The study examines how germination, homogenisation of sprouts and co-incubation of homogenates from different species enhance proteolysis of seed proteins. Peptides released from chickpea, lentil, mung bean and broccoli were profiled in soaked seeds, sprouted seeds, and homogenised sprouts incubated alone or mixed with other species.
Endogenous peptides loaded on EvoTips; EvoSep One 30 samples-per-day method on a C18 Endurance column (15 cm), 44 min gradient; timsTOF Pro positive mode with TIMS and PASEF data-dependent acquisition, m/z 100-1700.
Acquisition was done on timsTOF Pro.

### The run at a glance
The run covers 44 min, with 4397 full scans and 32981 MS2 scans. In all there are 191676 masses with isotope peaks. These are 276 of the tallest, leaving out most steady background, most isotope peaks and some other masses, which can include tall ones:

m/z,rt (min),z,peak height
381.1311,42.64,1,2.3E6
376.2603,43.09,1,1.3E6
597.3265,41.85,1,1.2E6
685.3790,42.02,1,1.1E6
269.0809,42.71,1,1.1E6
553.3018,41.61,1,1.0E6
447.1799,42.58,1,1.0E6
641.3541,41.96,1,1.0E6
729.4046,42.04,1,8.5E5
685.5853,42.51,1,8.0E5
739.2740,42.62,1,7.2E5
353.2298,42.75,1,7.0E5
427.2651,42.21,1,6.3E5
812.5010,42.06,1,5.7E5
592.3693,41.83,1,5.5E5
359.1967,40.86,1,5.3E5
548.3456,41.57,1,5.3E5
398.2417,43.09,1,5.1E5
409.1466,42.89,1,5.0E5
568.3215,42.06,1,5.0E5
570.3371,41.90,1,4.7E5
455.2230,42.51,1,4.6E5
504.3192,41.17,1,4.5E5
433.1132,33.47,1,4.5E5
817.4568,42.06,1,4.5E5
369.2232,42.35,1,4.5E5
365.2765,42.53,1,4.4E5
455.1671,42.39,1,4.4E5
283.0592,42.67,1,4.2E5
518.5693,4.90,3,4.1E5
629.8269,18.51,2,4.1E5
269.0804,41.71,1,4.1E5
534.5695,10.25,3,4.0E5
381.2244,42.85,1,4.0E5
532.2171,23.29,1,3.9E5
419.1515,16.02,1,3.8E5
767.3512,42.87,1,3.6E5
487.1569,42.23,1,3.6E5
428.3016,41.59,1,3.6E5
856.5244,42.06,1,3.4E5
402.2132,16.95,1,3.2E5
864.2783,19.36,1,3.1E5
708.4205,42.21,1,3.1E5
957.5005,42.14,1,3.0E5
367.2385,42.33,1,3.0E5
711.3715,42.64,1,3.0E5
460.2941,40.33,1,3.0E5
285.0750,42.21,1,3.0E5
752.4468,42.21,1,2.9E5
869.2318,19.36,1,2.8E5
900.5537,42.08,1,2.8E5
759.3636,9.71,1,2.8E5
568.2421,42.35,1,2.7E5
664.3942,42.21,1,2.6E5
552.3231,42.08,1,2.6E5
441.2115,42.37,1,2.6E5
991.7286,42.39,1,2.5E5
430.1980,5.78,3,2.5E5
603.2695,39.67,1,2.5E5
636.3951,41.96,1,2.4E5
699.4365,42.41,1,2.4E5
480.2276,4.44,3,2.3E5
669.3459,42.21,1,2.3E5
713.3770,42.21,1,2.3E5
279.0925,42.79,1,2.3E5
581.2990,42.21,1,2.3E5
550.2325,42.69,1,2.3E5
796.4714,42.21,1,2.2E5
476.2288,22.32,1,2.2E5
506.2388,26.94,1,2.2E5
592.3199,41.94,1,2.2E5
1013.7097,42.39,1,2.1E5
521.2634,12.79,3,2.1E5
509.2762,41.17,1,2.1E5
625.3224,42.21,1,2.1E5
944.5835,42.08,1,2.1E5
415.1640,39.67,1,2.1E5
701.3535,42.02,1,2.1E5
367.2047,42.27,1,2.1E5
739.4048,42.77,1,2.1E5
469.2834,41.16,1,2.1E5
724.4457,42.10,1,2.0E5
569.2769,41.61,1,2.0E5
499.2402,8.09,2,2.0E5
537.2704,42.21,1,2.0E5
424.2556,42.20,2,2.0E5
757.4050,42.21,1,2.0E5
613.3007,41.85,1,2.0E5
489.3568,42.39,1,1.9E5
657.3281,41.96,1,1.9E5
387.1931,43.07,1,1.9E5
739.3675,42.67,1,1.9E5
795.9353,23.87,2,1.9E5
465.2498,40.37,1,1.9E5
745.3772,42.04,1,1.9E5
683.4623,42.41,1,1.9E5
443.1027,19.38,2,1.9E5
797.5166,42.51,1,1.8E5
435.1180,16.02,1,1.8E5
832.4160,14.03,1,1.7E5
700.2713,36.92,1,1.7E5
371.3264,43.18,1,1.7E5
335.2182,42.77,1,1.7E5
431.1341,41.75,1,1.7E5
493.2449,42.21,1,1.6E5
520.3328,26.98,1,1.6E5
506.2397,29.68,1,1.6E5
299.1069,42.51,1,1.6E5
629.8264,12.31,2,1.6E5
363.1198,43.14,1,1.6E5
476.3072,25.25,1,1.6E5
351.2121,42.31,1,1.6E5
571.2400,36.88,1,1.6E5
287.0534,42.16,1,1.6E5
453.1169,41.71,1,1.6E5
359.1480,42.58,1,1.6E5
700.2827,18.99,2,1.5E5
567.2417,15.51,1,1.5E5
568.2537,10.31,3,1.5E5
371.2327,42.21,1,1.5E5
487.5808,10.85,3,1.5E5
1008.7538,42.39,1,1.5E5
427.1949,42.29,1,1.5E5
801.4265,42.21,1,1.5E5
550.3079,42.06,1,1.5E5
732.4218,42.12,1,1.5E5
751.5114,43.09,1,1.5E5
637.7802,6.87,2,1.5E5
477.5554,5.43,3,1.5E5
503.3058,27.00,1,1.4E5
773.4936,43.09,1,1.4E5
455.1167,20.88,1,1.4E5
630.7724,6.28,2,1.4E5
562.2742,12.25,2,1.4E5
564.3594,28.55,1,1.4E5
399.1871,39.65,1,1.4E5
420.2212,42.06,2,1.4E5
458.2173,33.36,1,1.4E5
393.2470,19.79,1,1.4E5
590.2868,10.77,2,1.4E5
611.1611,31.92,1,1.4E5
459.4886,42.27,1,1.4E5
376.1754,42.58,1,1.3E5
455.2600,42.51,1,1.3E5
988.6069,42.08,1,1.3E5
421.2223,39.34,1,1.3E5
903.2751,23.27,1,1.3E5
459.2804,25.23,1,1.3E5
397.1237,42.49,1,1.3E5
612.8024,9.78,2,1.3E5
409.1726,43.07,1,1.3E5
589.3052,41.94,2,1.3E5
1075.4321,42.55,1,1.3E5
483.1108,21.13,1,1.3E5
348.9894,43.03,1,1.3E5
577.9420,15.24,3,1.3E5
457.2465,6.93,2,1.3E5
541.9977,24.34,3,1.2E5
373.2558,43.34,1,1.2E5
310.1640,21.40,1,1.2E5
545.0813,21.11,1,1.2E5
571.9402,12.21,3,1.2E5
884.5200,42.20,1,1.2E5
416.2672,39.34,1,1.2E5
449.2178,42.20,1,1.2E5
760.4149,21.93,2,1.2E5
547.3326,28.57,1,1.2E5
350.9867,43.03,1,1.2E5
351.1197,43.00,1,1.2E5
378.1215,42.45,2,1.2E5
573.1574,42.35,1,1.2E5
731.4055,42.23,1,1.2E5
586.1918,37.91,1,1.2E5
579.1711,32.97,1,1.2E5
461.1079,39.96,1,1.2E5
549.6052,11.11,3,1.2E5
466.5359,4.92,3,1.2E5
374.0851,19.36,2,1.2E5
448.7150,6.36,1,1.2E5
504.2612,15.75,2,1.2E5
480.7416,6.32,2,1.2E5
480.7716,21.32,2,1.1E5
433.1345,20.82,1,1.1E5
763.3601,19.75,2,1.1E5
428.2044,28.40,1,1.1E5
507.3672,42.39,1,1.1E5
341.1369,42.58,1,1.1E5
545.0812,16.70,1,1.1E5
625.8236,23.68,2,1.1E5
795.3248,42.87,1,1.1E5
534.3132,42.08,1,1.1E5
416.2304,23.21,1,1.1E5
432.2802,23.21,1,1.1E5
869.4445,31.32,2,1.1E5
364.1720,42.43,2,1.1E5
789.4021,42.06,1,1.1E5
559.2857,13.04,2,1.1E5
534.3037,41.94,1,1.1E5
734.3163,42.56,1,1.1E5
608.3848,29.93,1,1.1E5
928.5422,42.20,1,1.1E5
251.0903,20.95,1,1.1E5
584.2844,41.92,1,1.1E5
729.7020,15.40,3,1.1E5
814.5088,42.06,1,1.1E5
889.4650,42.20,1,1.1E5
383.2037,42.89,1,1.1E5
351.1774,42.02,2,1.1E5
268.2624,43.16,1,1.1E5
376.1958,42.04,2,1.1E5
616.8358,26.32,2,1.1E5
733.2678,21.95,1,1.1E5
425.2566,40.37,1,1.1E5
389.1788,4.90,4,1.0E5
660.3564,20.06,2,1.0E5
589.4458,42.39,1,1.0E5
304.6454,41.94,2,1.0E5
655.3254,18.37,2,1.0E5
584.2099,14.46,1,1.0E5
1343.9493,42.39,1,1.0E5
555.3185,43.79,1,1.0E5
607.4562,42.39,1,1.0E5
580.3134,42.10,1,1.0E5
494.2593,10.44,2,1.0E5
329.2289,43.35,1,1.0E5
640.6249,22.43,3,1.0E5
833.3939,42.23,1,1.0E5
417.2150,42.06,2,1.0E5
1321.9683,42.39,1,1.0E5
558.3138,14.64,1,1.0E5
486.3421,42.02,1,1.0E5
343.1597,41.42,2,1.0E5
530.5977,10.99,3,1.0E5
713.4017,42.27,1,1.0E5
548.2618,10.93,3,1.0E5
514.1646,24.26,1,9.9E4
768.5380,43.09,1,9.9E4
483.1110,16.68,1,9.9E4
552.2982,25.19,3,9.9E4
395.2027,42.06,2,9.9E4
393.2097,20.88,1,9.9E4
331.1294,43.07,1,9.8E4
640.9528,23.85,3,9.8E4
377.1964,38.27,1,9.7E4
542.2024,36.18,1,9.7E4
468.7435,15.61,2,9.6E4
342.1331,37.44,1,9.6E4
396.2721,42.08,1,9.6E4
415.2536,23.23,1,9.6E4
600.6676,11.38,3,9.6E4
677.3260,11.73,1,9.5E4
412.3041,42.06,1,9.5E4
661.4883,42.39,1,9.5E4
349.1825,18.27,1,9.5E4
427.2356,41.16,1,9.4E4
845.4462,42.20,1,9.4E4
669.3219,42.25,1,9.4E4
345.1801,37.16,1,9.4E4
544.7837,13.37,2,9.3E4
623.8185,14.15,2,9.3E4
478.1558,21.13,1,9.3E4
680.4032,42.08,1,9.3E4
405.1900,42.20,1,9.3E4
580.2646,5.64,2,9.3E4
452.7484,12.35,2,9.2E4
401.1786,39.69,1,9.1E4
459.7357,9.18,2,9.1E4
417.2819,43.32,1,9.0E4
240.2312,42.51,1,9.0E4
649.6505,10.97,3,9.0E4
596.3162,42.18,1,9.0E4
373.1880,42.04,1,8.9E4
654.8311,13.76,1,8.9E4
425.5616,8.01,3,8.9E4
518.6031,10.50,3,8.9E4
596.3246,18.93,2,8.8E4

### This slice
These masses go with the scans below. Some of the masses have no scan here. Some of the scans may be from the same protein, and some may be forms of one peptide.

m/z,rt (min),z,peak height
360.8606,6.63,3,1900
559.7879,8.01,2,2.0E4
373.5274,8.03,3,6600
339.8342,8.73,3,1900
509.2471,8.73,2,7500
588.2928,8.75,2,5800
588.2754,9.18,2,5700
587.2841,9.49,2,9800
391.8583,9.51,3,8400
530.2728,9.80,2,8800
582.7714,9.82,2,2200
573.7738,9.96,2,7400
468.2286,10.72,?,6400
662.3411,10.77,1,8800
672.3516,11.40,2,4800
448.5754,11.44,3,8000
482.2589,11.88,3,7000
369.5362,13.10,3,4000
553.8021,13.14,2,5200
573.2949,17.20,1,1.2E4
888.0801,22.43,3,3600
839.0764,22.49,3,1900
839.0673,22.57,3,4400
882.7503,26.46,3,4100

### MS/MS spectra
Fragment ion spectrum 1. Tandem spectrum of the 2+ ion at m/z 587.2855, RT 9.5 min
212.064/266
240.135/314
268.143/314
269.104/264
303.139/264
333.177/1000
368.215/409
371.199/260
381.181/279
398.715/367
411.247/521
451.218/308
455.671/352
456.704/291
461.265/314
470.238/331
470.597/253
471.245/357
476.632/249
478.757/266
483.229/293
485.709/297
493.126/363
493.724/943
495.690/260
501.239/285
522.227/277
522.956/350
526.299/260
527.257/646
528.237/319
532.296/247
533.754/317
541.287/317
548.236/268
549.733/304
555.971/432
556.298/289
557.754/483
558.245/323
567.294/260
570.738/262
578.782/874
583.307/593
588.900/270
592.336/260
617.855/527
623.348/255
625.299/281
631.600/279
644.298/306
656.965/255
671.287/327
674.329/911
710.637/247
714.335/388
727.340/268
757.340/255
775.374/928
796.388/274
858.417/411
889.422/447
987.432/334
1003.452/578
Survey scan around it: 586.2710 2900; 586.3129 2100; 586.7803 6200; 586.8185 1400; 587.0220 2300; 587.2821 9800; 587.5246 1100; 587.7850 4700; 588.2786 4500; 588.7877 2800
Peak annotations: 333.177 y3 | 381.181 b4-18 | 470.238 y4 | 493.724 y9-17^2 | 527.257 y5 | 578.782 precursor-17^2 | 674.329 y6 | 775.374 y7 | 889.422 y8 | 1003.452 y9
Best hit: AVNNTFGHAKD (very strong, 99%)

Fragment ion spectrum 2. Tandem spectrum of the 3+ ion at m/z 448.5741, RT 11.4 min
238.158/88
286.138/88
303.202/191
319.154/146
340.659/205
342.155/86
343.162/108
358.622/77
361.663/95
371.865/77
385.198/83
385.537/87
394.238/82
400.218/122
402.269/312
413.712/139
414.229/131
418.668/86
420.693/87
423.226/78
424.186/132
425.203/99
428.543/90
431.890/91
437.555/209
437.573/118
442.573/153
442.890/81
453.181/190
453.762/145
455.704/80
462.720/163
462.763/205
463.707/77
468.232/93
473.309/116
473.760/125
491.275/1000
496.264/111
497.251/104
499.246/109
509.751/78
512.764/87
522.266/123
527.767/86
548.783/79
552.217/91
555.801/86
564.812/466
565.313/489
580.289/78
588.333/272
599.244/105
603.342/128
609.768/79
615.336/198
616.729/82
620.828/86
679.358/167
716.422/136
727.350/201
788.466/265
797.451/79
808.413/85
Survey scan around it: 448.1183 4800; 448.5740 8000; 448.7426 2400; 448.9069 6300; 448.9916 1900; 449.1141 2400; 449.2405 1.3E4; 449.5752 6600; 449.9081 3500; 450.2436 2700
Peak annotations: 286.138 internal DAV | 303.202 y3 | 342.155 internal FGH | 394.238 y8^2 | 402.269 y4 | 442.573 precursor-18^3 | 442.890 precursor-17^3 | 453.762 y9-18^2 | 462.720 b9-18^2 | 462.763 y9^2 | 473.309 y5 | 491.275 y10^2 | 555.801 y11-18^2 | 564.812 y11^2 | 565.313 y11^2 M+1 | 588.333 y6 | 615.336 y12^2 | 716.422 y7
Best hit: NTFGHAKDAVVGK (very strong, 99%)

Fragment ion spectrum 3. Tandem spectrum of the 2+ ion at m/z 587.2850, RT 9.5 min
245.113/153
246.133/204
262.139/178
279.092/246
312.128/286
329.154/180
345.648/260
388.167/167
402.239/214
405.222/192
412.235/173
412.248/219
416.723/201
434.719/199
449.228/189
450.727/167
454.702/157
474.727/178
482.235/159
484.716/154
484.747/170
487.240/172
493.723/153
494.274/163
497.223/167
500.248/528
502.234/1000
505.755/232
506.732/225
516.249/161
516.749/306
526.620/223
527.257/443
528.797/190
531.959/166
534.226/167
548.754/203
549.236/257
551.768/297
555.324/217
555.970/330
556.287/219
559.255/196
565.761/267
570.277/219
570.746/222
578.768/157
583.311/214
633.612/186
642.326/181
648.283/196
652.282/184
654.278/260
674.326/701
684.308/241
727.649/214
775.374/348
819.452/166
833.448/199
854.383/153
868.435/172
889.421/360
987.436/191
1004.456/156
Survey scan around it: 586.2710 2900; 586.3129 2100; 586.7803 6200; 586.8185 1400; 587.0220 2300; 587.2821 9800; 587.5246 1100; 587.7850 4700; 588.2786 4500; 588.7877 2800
Same precursor as scan 1 and at about the same time. Recurring here: scan 1's y5, y6, y7 and y8.
Peak annotations: 245.113 y2-17 | 262.139 y2 | 329.154 y6-17^2 | 482.235 b5-18 | 493.723 y9-17^2 | 500.248 b5 | 502.234 y9^2 | 527.257 y5 | 551.768 y10^2 | 578.768 precursor-17^2 | 674.326 y6 | 775.374 y7 | 889.421 y8
Best hit: AVNNTFGHAKD (very strong, 99%)

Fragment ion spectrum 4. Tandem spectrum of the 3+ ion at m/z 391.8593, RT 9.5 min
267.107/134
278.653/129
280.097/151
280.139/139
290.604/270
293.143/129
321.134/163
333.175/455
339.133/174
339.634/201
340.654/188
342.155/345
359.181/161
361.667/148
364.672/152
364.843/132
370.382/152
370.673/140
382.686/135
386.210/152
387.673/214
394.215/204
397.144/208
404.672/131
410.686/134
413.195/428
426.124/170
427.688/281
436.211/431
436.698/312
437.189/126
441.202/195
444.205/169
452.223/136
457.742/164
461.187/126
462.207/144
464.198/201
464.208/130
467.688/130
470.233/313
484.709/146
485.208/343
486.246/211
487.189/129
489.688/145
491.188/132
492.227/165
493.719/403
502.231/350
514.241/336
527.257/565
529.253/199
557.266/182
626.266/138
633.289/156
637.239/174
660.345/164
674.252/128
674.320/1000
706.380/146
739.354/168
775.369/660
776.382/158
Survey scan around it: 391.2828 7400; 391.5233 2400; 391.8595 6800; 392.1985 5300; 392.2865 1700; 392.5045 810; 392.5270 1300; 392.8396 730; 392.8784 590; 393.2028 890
Same neutral mass as scan 1, in a different charge state and at about the same time. The peaks in common include that scan's y3, y4, y5, y6 and y7.
Peak annotations: 333.175 y3 | 342.155 internal FGH | 394.215 internal GHAK | 436.698 y8-17^2 | 452.223 y4-18 | 470.233 y4 | 493.719 y9-17^2 | 502.231 y9^2 | 527.257 y5 | 674.320 y6 | 775.369 y7
Best hit: AVNNTFGHAKD (very strong, 99%)

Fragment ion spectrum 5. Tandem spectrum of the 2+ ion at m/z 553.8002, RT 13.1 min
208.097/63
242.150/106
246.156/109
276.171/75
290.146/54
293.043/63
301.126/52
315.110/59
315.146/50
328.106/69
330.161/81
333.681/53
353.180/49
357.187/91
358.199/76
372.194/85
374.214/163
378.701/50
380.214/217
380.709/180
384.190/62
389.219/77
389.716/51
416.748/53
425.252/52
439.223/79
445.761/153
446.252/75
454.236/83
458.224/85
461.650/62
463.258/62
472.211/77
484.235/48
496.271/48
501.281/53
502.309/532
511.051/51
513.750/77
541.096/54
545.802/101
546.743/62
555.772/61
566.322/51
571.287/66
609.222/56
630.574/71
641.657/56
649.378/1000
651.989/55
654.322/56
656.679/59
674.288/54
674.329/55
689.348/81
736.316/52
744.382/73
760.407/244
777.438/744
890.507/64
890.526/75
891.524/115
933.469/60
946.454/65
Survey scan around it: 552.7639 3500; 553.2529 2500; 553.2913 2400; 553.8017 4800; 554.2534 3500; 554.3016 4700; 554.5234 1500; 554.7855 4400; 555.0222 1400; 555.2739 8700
Peak annotations: 242.150 internal IQ | 246.156 y2 | 276.171 internal FK | 330.161 b3 | 357.187 y3-17 | 374.214 y3 | 380.709 y6-17^2 | 389.219 y6^2 | 445.761 y7^2 | 458.224 b4 | 501.281 y8-18^2 | 502.309 y4 | 649.378 y5 | 760.407 y6-17 | 777.438 y6 | 890.526 y7
Best hit: SEIQFKQAR (very strong, 99%)

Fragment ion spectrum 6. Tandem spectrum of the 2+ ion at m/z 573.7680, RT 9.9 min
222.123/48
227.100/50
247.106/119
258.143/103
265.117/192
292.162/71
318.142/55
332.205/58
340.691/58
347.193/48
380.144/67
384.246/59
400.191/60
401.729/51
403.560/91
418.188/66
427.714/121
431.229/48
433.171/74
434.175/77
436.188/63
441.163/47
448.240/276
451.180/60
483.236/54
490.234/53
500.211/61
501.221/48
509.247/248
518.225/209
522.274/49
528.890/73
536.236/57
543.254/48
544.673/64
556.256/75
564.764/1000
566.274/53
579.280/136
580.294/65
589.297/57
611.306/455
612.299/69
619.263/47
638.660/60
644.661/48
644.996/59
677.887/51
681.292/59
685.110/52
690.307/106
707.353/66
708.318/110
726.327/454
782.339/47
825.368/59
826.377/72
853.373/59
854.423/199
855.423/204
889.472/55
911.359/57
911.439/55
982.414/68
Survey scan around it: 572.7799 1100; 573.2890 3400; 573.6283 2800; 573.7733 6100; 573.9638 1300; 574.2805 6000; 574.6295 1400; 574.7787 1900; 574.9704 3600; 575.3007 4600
Peak annotations: 258.143 y2-18 | 265.117 a2 | 292.162 internal YK | 347.193 y3 | 380.144 internal DYT | 427.714 y7^2 | 436.188 b7^2 | 448.240 y4 | 451.180 internal DYTA | 509.247 y8^2 | 518.225 b4-18 | 536.236 b4 | 564.764 precursor-18^2 | 611.306 y5 | 681.292 b5-18 | 708.318 y6-18 | 726.327 y6 | 782.339 b6-18 | 853.373 b7-18 | 854.423 y7 | 855.423 y7 M+1 | 982.414 b8-18
Best hit: EYKDYTAEK (very strong, 99%)

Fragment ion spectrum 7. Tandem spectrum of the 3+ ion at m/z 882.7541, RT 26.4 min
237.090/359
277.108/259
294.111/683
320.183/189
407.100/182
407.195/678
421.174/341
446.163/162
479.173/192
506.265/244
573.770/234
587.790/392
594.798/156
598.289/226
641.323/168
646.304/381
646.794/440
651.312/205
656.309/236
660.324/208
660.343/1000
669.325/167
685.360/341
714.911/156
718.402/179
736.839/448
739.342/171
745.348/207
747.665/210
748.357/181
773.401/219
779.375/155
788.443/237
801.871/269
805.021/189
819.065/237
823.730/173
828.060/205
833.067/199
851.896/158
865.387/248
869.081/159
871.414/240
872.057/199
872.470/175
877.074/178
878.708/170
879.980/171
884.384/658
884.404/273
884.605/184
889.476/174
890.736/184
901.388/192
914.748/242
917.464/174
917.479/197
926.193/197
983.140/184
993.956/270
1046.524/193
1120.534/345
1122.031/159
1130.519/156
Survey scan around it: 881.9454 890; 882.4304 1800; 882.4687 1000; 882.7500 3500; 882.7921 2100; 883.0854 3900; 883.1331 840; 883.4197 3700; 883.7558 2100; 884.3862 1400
Peak annotations: 237.090 y2 | 294.111 y3 | 407.195 y4 | 421.174 internal YQE | 506.265 y5 | 573.770 b11^2 | 587.790 y11^2 | 646.304 b12-18^2 | 646.794 b12-17^2 | 660.324 y12-18^2 | 660.343 y7 | 669.325 y12^2 | 685.360 b6 | 736.839 b13^2 | 779.375 y14^2 | 788.443 y8 | 865.387 b15^2 | 877.074 precursor-17^3 | 917.479 y9 | 993.956 b17^2 | 1046.524 y10 | 1120.534 b20^2 | 1122.031 y21-17^2 | 1130.519 y21^2
Best hit: ERTLNASSETGYYQEEKPGVIGSM (very strong, 99%)

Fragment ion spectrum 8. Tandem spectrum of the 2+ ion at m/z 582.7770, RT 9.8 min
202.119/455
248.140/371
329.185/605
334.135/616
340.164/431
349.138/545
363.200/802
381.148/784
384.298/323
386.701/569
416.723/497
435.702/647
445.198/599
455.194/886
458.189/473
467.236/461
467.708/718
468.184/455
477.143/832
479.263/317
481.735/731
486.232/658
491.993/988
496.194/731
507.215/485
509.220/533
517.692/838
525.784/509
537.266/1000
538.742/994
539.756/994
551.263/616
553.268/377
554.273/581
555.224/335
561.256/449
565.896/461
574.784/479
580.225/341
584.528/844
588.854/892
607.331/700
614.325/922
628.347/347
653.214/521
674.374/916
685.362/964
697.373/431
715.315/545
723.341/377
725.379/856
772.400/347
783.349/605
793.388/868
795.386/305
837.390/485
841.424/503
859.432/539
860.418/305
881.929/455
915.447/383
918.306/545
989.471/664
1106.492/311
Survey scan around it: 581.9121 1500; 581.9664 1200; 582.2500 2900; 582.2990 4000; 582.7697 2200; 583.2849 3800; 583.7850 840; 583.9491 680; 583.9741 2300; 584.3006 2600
Peak annotations: 386.701 b7^2 | 614.325 b5 | 685.362 b6 | 772.400 b7 | 841.424 b8-18 | 859.432 b8
Best hit: ERTLNASSETG (weak, 50%)

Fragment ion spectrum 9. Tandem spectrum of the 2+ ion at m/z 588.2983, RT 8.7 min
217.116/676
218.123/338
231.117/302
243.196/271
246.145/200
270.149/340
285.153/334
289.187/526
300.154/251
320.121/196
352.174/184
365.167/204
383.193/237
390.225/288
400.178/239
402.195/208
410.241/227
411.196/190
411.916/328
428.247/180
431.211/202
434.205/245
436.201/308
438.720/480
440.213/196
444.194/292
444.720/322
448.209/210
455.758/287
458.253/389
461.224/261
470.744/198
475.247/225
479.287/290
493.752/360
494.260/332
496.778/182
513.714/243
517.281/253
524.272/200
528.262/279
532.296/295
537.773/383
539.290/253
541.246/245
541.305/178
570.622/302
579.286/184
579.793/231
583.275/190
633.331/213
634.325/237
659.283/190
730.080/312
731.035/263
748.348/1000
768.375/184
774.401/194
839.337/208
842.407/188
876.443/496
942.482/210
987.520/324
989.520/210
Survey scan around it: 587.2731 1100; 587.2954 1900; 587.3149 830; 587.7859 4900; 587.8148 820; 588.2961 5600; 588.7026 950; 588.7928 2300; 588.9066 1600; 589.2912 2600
Peak annotations: 289.187 y3 | 300.154 b3 | 402.195 internal KDSA | 410.241 b4-18 | 428.247 b4 | 438.720 y9^2 | 475.247 y5 | 579.286 precursor-18^2 | 579.793 precursor-17^2 | 633.331 y7 | 748.348 y8 | 876.443 y9 | 989.520 y10
Best hit: GELKDSAADAAK (very strong, 99%)

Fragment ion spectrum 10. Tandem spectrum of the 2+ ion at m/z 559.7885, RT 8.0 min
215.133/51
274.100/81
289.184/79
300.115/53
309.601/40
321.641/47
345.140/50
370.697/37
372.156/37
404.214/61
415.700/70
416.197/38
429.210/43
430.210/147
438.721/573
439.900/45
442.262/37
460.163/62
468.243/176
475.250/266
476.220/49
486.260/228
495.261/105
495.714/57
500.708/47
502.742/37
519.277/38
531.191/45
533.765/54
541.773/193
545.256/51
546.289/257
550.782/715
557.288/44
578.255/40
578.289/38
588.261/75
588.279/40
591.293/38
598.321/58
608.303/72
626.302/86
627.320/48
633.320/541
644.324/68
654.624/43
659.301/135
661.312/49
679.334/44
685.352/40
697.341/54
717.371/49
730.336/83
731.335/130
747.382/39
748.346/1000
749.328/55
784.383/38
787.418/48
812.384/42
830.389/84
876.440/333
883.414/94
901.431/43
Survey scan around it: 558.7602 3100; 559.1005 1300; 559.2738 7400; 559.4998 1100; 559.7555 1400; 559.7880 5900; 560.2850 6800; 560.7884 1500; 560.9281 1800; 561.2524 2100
Against scan 9, this peptide measures about 57.02 Da lighter. The peaks in common include scan 9's y3, y5, y7, y8, y9 and y9^2.
Peak annotations: 289.184 y3 | 345.140 internal DSAA | 404.214 y4 | 415.700 b8^2 | 430.210 y9-17^2 | 438.721 y9^2 | 468.243 b4-18 | 475.250 y5 | 486.260 b4 | 495.261 y10^2 | 546.289 y6 | 550.782 precursor-18^2 | 633.320 y7 | 644.324 b6 | 730.336 y8-18 | 748.346 y8 | 812.384 b8-18 | 830.389 b8 | 876.440 y9 | 883.414 b9-18 | 901.431 b9
Best hit: ELKDSAADAAK (very strong, 99%)

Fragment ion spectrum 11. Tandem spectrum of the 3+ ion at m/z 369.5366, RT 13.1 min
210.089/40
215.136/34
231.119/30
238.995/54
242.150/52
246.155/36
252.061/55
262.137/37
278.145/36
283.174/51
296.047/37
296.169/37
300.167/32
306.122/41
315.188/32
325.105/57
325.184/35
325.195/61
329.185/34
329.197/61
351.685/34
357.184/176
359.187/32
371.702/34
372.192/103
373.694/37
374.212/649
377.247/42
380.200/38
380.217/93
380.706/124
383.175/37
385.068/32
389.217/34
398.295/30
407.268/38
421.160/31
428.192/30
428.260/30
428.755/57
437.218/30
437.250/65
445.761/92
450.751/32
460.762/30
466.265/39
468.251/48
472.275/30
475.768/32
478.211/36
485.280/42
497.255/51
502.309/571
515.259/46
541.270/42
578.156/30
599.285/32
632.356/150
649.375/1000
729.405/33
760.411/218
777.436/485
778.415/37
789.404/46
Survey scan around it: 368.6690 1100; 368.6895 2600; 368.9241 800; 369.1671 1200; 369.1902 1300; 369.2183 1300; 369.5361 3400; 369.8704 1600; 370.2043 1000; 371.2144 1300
The same neutral mass as scan 5, at another charge and at about the same time. Recurring here: scan 5's y2, y3, y4, y5, y6, y6^2 and y7^2.
Peak annotations: 242.150 internal IQ | 246.155 y2 | 325.195 y5^2 | 357.184 y3-17 | 374.212 y3 | 380.706 y6-17^2 | 389.217 y6^2 | 437.250 y7-17^2 | 445.761 y7^2 | 485.280 y4-17 | 502.309 y4 | 632.356 y5-17 | 649.375 y5 | 760.411 y6-17 | 777.436 y6
Best hit: SEIQFKQAR (very strong, 99%)

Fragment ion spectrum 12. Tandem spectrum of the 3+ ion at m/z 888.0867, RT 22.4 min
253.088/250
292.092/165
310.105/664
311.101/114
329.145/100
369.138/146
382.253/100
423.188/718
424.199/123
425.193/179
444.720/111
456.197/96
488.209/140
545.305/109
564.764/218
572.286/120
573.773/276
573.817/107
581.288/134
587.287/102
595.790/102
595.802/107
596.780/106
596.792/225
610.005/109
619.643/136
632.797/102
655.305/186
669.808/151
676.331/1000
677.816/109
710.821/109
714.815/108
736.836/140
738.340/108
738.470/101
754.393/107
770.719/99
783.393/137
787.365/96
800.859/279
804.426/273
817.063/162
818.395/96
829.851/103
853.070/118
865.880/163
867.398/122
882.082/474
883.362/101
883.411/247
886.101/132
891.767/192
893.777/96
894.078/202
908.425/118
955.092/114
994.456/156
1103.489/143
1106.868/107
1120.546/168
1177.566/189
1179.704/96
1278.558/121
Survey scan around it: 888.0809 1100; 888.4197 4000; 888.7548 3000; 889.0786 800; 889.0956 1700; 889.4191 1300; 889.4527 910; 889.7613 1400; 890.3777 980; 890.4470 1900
Relative to scan 7, the neutral mass is about 16.00 Da heavier. Recurring here: scan 7's b11^2, b13^2 and b20^2. Shifted by that mass: scan 7's y2 to 253.088, y3 to 310.105, y4 to 423.188, y7 to 676.331, y8 to 804.426.
Peak annotations: 253.088 y2 | 292.092 y3-18 | 310.105 y3 | 423.188 y4 | 564.764 b11-18^2 | 573.773 b11^2 | 587.287 y11-17^2 | 595.790 y11^2 | 655.305 b12^2 | 676.331 y7 | 736.836 b13^2 | 754.393 b7-18 | 787.365 y14^2 | 800.859 b14^2 | 804.426 y8 | 882.082 precursor-18^3 | 1120.546 b20^2
Best hit: ERTLNASSETGYYQEEKPGVIGSM[+15.9949] (strong, 90%)

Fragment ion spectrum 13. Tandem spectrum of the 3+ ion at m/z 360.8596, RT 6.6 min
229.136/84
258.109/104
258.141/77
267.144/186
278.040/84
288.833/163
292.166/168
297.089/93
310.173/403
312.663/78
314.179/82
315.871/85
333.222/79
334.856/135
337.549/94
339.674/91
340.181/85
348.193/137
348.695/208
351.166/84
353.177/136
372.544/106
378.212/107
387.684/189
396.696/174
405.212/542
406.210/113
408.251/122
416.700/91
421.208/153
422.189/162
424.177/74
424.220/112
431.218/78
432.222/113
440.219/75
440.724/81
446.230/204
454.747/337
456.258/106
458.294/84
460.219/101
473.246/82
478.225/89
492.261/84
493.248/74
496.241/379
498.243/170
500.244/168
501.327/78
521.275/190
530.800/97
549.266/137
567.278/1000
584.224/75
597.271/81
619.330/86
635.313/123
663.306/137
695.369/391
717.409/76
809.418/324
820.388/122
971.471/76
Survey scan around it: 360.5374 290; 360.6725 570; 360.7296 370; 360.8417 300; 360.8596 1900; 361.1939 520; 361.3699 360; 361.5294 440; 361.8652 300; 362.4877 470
Peak annotations: 258.109 internal AGE | 292.166 y2-18 | 310.173 y2 | 339.674 y6-17^2 | 348.193 y6^2 | 396.696 y7-17^2 | 405.212 y7^2 | 421.208 y3-18 | 422.189 y3-17 | 446.230 y8-17^2 | 454.747 y8^2 | 478.225 y4-18 | 496.241 y4 | 549.266 y5-18 | 567.278 y5 | 695.369 y6 | 809.418 y7
Best hit: ATVNKAGEYK (very strong, 99%)

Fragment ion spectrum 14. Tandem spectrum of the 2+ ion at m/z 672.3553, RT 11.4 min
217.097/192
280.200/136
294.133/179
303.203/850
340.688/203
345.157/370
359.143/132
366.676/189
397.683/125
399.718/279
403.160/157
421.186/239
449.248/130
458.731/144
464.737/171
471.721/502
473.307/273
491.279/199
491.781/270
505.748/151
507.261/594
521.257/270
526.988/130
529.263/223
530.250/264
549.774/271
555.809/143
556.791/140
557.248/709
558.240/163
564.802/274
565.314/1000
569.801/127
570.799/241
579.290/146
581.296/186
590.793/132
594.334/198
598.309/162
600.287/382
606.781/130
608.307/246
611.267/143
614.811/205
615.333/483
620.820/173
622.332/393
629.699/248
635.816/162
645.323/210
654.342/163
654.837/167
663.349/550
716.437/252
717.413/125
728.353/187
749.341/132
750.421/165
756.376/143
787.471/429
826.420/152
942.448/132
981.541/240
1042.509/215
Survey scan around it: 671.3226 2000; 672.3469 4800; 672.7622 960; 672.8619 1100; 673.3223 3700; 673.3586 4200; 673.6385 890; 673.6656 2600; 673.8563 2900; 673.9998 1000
Same neutral mass as scan 2, in a different charge state and at about the same time. Shared peaks include scan 2's y3, y5, y7, y10^2, y11^2 and y12^2.
Peak annotations: 303.203 y3 | 345.157 b3-18 | 403.160 b4-17 | 471.721 b9^2 | 473.307 y5 | 491.279 y10^2 | 521.257 b10^2 | 555.809 y11-18^2 | 557.248 b5 | 564.802 y11^2 | 570.799 b11^2 | 590.793 b12-17^2 | 611.267 b6-17 | 615.333 y12^2 | 663.349 precursor-18^2 | 716.437 y7 | 756.376 b7 | 787.471 y8 | 942.448 b9 | 981.541 y10
Best hit: NTFGHAKDAVVGK (very strong, 99%)

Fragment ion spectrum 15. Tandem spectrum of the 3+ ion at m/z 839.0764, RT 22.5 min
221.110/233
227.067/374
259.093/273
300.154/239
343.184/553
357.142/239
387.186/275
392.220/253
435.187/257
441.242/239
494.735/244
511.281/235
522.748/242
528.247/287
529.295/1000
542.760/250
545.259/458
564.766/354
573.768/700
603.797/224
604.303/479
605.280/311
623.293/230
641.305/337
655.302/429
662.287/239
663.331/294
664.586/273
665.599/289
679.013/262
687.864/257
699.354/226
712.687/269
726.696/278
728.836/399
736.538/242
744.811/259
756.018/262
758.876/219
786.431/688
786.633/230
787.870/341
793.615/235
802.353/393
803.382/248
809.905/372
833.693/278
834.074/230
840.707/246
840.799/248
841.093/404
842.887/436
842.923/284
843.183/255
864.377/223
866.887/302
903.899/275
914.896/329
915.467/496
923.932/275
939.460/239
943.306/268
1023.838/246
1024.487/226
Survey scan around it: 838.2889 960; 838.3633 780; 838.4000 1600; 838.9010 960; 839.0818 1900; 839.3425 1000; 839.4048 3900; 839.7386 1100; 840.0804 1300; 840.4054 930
Relative to scan 7, the neutral mass is about 131.03 Da lighter. Recurring here: that scan's b11^2. Shifted by that mass, divided by the ion's charge: scan 7's y9 to 786.431 (y8 here), y12^2 to 603.797 (y11^2 here).
Peak annotations: 343.184 b6^2 | 387.186 internal EEK | 494.735 b9^2 | 511.281 y6-18 | 529.295 y6 | 545.259 b10^2 | 564.766 b11-18^2 | 573.768 b11^2 | 603.797 y11^2 | 655.302 b12^2 | 786.431 y8 | 915.467 y9
Best hit: ERTLNASSETGYYQEEKPGVIGS (strong, 90%)

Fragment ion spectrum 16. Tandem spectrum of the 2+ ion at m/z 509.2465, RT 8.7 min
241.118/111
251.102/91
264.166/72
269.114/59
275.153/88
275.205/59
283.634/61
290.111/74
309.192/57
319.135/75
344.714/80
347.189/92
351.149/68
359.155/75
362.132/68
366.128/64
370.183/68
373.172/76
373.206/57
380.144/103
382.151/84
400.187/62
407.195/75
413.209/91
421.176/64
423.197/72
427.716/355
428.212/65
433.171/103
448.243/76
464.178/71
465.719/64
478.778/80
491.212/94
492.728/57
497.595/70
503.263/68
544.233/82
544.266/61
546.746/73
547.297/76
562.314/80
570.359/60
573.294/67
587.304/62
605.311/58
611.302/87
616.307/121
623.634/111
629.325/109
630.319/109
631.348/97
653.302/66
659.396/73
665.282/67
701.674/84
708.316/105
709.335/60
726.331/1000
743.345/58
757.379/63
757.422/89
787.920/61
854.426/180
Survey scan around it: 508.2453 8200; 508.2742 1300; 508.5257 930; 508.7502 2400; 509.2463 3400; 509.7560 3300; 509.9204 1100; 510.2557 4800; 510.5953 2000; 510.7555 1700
Against scan 6, the neutral mass is about 129.04 Da lighter. Recurring here: scan 6's y3, y4, y5, y6, y7 and y7^2. Shifted by that mass: scan 6's b4 to 407.195 (b3 here).
Peak annotations: 264.166 a2 | 347.189 y3 | 362.132 internal DYT-18 | 380.144 internal DYT | 407.195 b3 | 427.716 y7^2 | 448.243 y4 | 611.302 y5 | 653.302 b5-18 | 708.316 y6-18 | 726.331 y6 | 854.426 y7
Best hit: YKDYTAEK (very strong, 99%)

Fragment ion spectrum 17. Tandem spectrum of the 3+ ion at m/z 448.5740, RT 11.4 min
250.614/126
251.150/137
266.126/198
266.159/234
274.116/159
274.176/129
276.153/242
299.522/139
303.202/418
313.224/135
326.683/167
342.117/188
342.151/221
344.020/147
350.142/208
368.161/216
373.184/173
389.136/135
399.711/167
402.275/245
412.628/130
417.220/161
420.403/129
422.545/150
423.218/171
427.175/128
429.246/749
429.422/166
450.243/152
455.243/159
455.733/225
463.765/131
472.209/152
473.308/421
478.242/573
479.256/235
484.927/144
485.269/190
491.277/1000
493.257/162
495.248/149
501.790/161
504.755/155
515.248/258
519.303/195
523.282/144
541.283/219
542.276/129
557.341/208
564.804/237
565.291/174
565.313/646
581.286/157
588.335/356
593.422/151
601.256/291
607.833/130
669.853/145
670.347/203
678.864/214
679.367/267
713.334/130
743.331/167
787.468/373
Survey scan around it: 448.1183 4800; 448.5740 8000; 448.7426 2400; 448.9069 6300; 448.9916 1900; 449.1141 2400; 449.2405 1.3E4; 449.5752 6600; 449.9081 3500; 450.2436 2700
Same precursor as scan 2 and at about the same time. Shared peaks include scan 2's y3, y4, y5, y6 and y10^2.
Peak annotations: 266.126 internal GHA | 303.202 y3 | 402.275 y4 | 473.308 y5 | 491.277 y10^2 | 588.335 y6 | 787.468 y8
Best hit: NTFGHAKDAVVGK (very strong, 99%)

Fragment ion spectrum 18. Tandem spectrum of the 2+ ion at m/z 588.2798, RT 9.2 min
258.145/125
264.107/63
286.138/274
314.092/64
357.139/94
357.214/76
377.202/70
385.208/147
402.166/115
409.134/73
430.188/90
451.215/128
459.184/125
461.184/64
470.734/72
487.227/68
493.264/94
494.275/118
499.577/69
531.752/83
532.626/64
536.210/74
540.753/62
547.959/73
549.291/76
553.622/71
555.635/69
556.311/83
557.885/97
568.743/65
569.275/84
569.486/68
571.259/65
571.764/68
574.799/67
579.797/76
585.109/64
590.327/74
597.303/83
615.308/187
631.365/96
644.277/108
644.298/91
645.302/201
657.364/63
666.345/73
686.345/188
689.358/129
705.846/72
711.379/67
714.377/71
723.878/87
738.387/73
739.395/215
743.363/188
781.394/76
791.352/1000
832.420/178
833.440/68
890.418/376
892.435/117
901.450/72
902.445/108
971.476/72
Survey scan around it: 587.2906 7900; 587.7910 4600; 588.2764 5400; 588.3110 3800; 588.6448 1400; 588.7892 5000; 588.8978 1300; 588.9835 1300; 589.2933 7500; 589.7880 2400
Peak annotations: 258.145 a3 | 286.138 b3 | 357.214 a4 | 377.202 b8-18^2 | 385.208 b4 | 791.352 y8 | 890.418 y9 | 971.476 b10
Best hit: DAVVGKSNEAGE (strong, 90%)

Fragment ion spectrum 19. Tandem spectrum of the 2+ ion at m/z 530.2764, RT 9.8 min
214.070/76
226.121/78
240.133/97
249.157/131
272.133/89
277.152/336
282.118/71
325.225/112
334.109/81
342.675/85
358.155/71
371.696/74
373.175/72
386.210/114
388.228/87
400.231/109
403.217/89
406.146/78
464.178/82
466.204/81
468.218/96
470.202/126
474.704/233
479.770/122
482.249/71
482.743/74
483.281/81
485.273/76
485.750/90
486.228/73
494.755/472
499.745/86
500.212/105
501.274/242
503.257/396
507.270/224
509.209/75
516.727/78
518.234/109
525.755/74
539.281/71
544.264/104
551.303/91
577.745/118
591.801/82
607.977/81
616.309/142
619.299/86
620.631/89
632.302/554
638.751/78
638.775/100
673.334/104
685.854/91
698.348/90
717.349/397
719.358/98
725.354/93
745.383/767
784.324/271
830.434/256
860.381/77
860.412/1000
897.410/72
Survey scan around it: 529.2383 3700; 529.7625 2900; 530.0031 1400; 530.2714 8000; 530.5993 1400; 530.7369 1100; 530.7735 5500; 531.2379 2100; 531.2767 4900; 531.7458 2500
Peak annotations: 272.133 y2-17 | 388.228 y3 | 485.750 y8-18^2 | 486.228 y4-17 | 494.755 y8^2 | 503.257 y4 | 539.281 b5-18 | 632.302 y5 | 745.383 y6 | 860.412 y7
Best hit: AKDLEDVNR (very strong, 99%)

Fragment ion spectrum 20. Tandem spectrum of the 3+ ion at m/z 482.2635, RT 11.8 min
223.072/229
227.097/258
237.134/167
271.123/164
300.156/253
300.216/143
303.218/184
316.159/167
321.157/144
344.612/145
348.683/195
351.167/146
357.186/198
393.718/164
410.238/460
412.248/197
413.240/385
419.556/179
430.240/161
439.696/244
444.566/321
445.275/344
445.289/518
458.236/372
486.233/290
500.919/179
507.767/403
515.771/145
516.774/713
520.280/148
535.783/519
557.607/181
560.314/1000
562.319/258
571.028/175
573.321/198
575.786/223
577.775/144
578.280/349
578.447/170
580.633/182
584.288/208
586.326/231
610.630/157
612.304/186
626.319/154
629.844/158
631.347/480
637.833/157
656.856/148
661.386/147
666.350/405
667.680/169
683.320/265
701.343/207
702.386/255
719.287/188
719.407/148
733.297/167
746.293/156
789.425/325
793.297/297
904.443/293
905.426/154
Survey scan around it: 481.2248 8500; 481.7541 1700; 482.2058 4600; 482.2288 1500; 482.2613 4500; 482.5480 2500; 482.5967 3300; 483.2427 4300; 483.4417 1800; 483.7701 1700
Peak annotations: 300.156 b3 | 303.218 y2 | 413.240 b4 | 444.566 y13^3 | 445.289 y4 | 507.767 y10-18^2 | 516.774 y10^2 | 560.314 y5 | 573.321 y11^2 | 631.347 y6 | 637.833 y12^2 | 666.350 y13^2 | 702.386 y7 | 789.425 y8 | 904.443 y9
Best hit: LGELKDSAADAAKR (very strong, 99%)

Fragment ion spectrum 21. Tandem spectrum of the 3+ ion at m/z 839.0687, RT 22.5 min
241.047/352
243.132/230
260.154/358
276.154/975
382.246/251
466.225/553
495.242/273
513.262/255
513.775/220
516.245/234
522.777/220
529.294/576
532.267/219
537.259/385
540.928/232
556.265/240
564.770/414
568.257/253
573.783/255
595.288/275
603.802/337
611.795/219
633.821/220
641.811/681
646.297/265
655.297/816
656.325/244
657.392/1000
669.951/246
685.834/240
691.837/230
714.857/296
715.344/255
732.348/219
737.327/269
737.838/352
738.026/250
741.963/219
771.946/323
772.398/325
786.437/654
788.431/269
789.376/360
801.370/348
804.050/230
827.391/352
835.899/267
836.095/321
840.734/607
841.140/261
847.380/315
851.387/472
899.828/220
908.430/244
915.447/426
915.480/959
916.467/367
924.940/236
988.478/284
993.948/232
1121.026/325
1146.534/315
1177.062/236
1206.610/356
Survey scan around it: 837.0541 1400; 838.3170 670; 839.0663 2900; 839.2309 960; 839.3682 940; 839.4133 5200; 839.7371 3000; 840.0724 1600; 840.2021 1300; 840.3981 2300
Same precursor as scan 15 and at about the same time. Shared peaks include that scan's b12^2, y6, y8, y9 and y11^2.
Peak annotations: 276.154 y3 | 382.246 internal KPGV | 513.262 y10-18^2 | 529.294 y6 | 564.770 b11-18^2 | 573.783 b11^2 | 595.288 y11-17^2 | 603.802 y11^2 | 646.297 b12-18^2 | 655.297 b12^2 | 657.392 y7 | 772.398 b7 | 786.437 y8 | 915.480 y9 | 988.478 b9 | 993.948 b17^2 | 1146.534 b11 | 1177.062 b21^2 | 1206.610 y11
Best hit: ERTLNASSETGYYQEEKPGVIGS (strong, 90%)

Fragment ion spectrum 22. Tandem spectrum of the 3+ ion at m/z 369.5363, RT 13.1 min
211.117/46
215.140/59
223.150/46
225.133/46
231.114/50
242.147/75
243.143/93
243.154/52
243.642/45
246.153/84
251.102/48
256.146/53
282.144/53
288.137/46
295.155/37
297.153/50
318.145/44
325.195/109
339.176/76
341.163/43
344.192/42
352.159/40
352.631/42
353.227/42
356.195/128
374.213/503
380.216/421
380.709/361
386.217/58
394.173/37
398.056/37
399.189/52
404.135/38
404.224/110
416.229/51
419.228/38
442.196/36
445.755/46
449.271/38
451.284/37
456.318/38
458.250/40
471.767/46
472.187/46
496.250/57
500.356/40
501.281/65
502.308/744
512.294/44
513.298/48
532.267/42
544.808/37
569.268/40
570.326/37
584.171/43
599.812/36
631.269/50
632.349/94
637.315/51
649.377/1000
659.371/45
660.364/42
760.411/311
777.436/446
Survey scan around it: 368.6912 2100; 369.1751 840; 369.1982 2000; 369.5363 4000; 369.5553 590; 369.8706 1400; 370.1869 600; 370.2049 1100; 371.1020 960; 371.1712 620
Same precursor as scan 11 and at about the same time. The peaks in common include that scan's y2, y3, y4, y5, y5^2 and y6.
Peak annotations: 242.147 internal IQ | 243.143 y4-17^2 | 246.153 y2 | 325.195 y5^2 | 374.213 y3 | 380.709 y6-17^2 | 501.281 y8-18^2 | 502.308 y4 | 632.349 y5-17 | 649.377 y5 | 760.411 y6-17 | 777.436 y6
Best hit: SEIQFKQAR (very strong, 99%)

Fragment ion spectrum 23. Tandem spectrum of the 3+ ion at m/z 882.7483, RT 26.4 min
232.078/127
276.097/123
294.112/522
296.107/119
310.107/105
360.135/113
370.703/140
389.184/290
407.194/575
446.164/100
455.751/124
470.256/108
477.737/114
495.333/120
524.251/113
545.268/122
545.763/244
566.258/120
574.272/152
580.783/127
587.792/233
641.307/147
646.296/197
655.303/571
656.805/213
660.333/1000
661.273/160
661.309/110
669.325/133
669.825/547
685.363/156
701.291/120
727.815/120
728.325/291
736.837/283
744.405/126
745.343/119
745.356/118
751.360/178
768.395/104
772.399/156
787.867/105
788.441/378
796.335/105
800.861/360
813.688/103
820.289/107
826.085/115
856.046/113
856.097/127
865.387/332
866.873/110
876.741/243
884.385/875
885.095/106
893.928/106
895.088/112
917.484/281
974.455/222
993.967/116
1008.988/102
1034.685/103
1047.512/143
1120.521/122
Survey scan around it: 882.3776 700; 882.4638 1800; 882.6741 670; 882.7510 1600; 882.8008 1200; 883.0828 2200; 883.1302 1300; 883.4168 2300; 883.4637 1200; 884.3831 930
The same precursor as scan 7 and at about the same time. Recurring here: that scan's b20^2, y3, y4, y7, y8, y9, y11^2 and y12^2.
Peak annotations: 276.097 y3-18 | 294.112 y3 | 389.184 y4-18 | 407.194 y4 | 545.268 b10^2 | 587.792 y11^2 | 646.296 b12-18^2 | 655.303 b12^2 | 660.333 y7 | 669.325 y12^2 | 685.363 b6 | 728.325 b13-17^2 | 736.837 b13^2 | 744.405 a7 | 772.399 b7 | 788.441 y8 | 800.861 b14^2 | 865.387 b15^2 | 876.741 precursor-18^3 | 917.484 y9 | 993.967 b17^2 | 1120.521 b20^2
Best hit: ERTLNASSETGYYQEEKPGVIGSM (strong, 90%)

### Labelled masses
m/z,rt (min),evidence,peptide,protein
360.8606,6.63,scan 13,ATVNKAGEYK,Late embryogenesis abundant protein At3g53040 (A0A1S3E2A8)
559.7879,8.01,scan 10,ELKDSAADAAK,Late embryogenesis abundant protein At3g53040 (A0A1S3E2A8)
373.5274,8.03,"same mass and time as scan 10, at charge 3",ELKDSAADAAK,Late embryogenesis abundant protein At3g53040 (A0A1S3E2A8)
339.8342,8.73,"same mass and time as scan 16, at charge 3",YKDYTAEK,Late embryogenesis abundant protein At3g53040 (A0A1S3E2A8)
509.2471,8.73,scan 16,YKDYTAEK,Late embryogenesis abundant protein At3g53040 (A0A1S3E2A8)
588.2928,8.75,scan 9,GELKDSAADAAK,Late embryogenesis abundant protein At3g53040 (A0A1S3E2A8)
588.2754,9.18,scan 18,DAVVGKSNEAGE,Late embryogenesis abundant protein At3g53040 (A0A1S3E2A8)
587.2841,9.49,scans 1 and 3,AVNNTFGHAKD,Late embryogenesis abundant protein At3g53040 (A0A1S3E2A8)
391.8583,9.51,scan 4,AVNNTFGHAKD,Late embryogenesis abundant protein At3g53040 (A0A1S3E2A8)
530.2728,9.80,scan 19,AKDLEDVNR,Late embryogenesis abundant protein At3g53040 (A0A1S3E2A8)
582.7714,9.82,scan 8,ERTLNASSETG (uncertain),"Late embryogenesis abundant protein At3g53040 (A0A1S3E2A8), if the peptide is right"
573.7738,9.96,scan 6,EYKDYTAEK,Late embryogenesis abundant protein At3g53040 (A0A1S3E2A8)
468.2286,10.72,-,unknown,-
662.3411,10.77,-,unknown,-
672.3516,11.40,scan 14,NTFGHAKDAVVGK,Late embryogenesis abundant protein At3g53040 (A0A1S3E2A8)
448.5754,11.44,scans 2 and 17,NTFGHAKDAVVGK,Late embryogenesis abundant protein At3g53040 (A0A1S3E2A8)
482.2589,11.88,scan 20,LGELKDSAADAAKR,Late embryogenesis abundant protein At3g53040 (A0A1S3E2A8)
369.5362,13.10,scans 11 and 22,SEIQFKQAR,Late embryogenesis abundant protein At3g53040 (A0A1S3E2A8)
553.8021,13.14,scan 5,SEIQFKQAR,Late embryogenesis abundant protein At3g53040 (A0A1S3E2A8)
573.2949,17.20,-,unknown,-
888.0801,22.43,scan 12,ERTLNASSETGYYQEEKPGVIGSM[+15.9949],Late embryogenesis abundant protein At3g53040 (A0A1S3E2A8)
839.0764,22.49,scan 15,ERTLNASSETGYYQEEKPGVIGS,Late embryogenesis abundant protein At3g53040 (A0A1S3E2A8)
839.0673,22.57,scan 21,ERTLNASSETGYYQEEKPGVIGS,Late embryogenesis abundant protein At3g53040 (A0A1S3E2A8)
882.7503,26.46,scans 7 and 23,ERTLNASSETGYYQEEKPGVIGSM,Late embryogenesis abundant protein At3g53040 (A0A1S3E2A8)

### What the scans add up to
- Scans 1, 2, 3, 4, 5, 6, 7, 9, 10, 11, 12, 13, 14, 15, 16, 17, 18, 19, 20, 21, 22 and 23: 13 peptides of Late embryogenesis abundant protein At3g53040 (LOC101492177, A0A1S3E2A8). These scans cover residues 40-48, 57-65, 68-91, 94-115, 156-165, 196-204 and 216-229 of its 316 residues. Scan 8 may belong here too.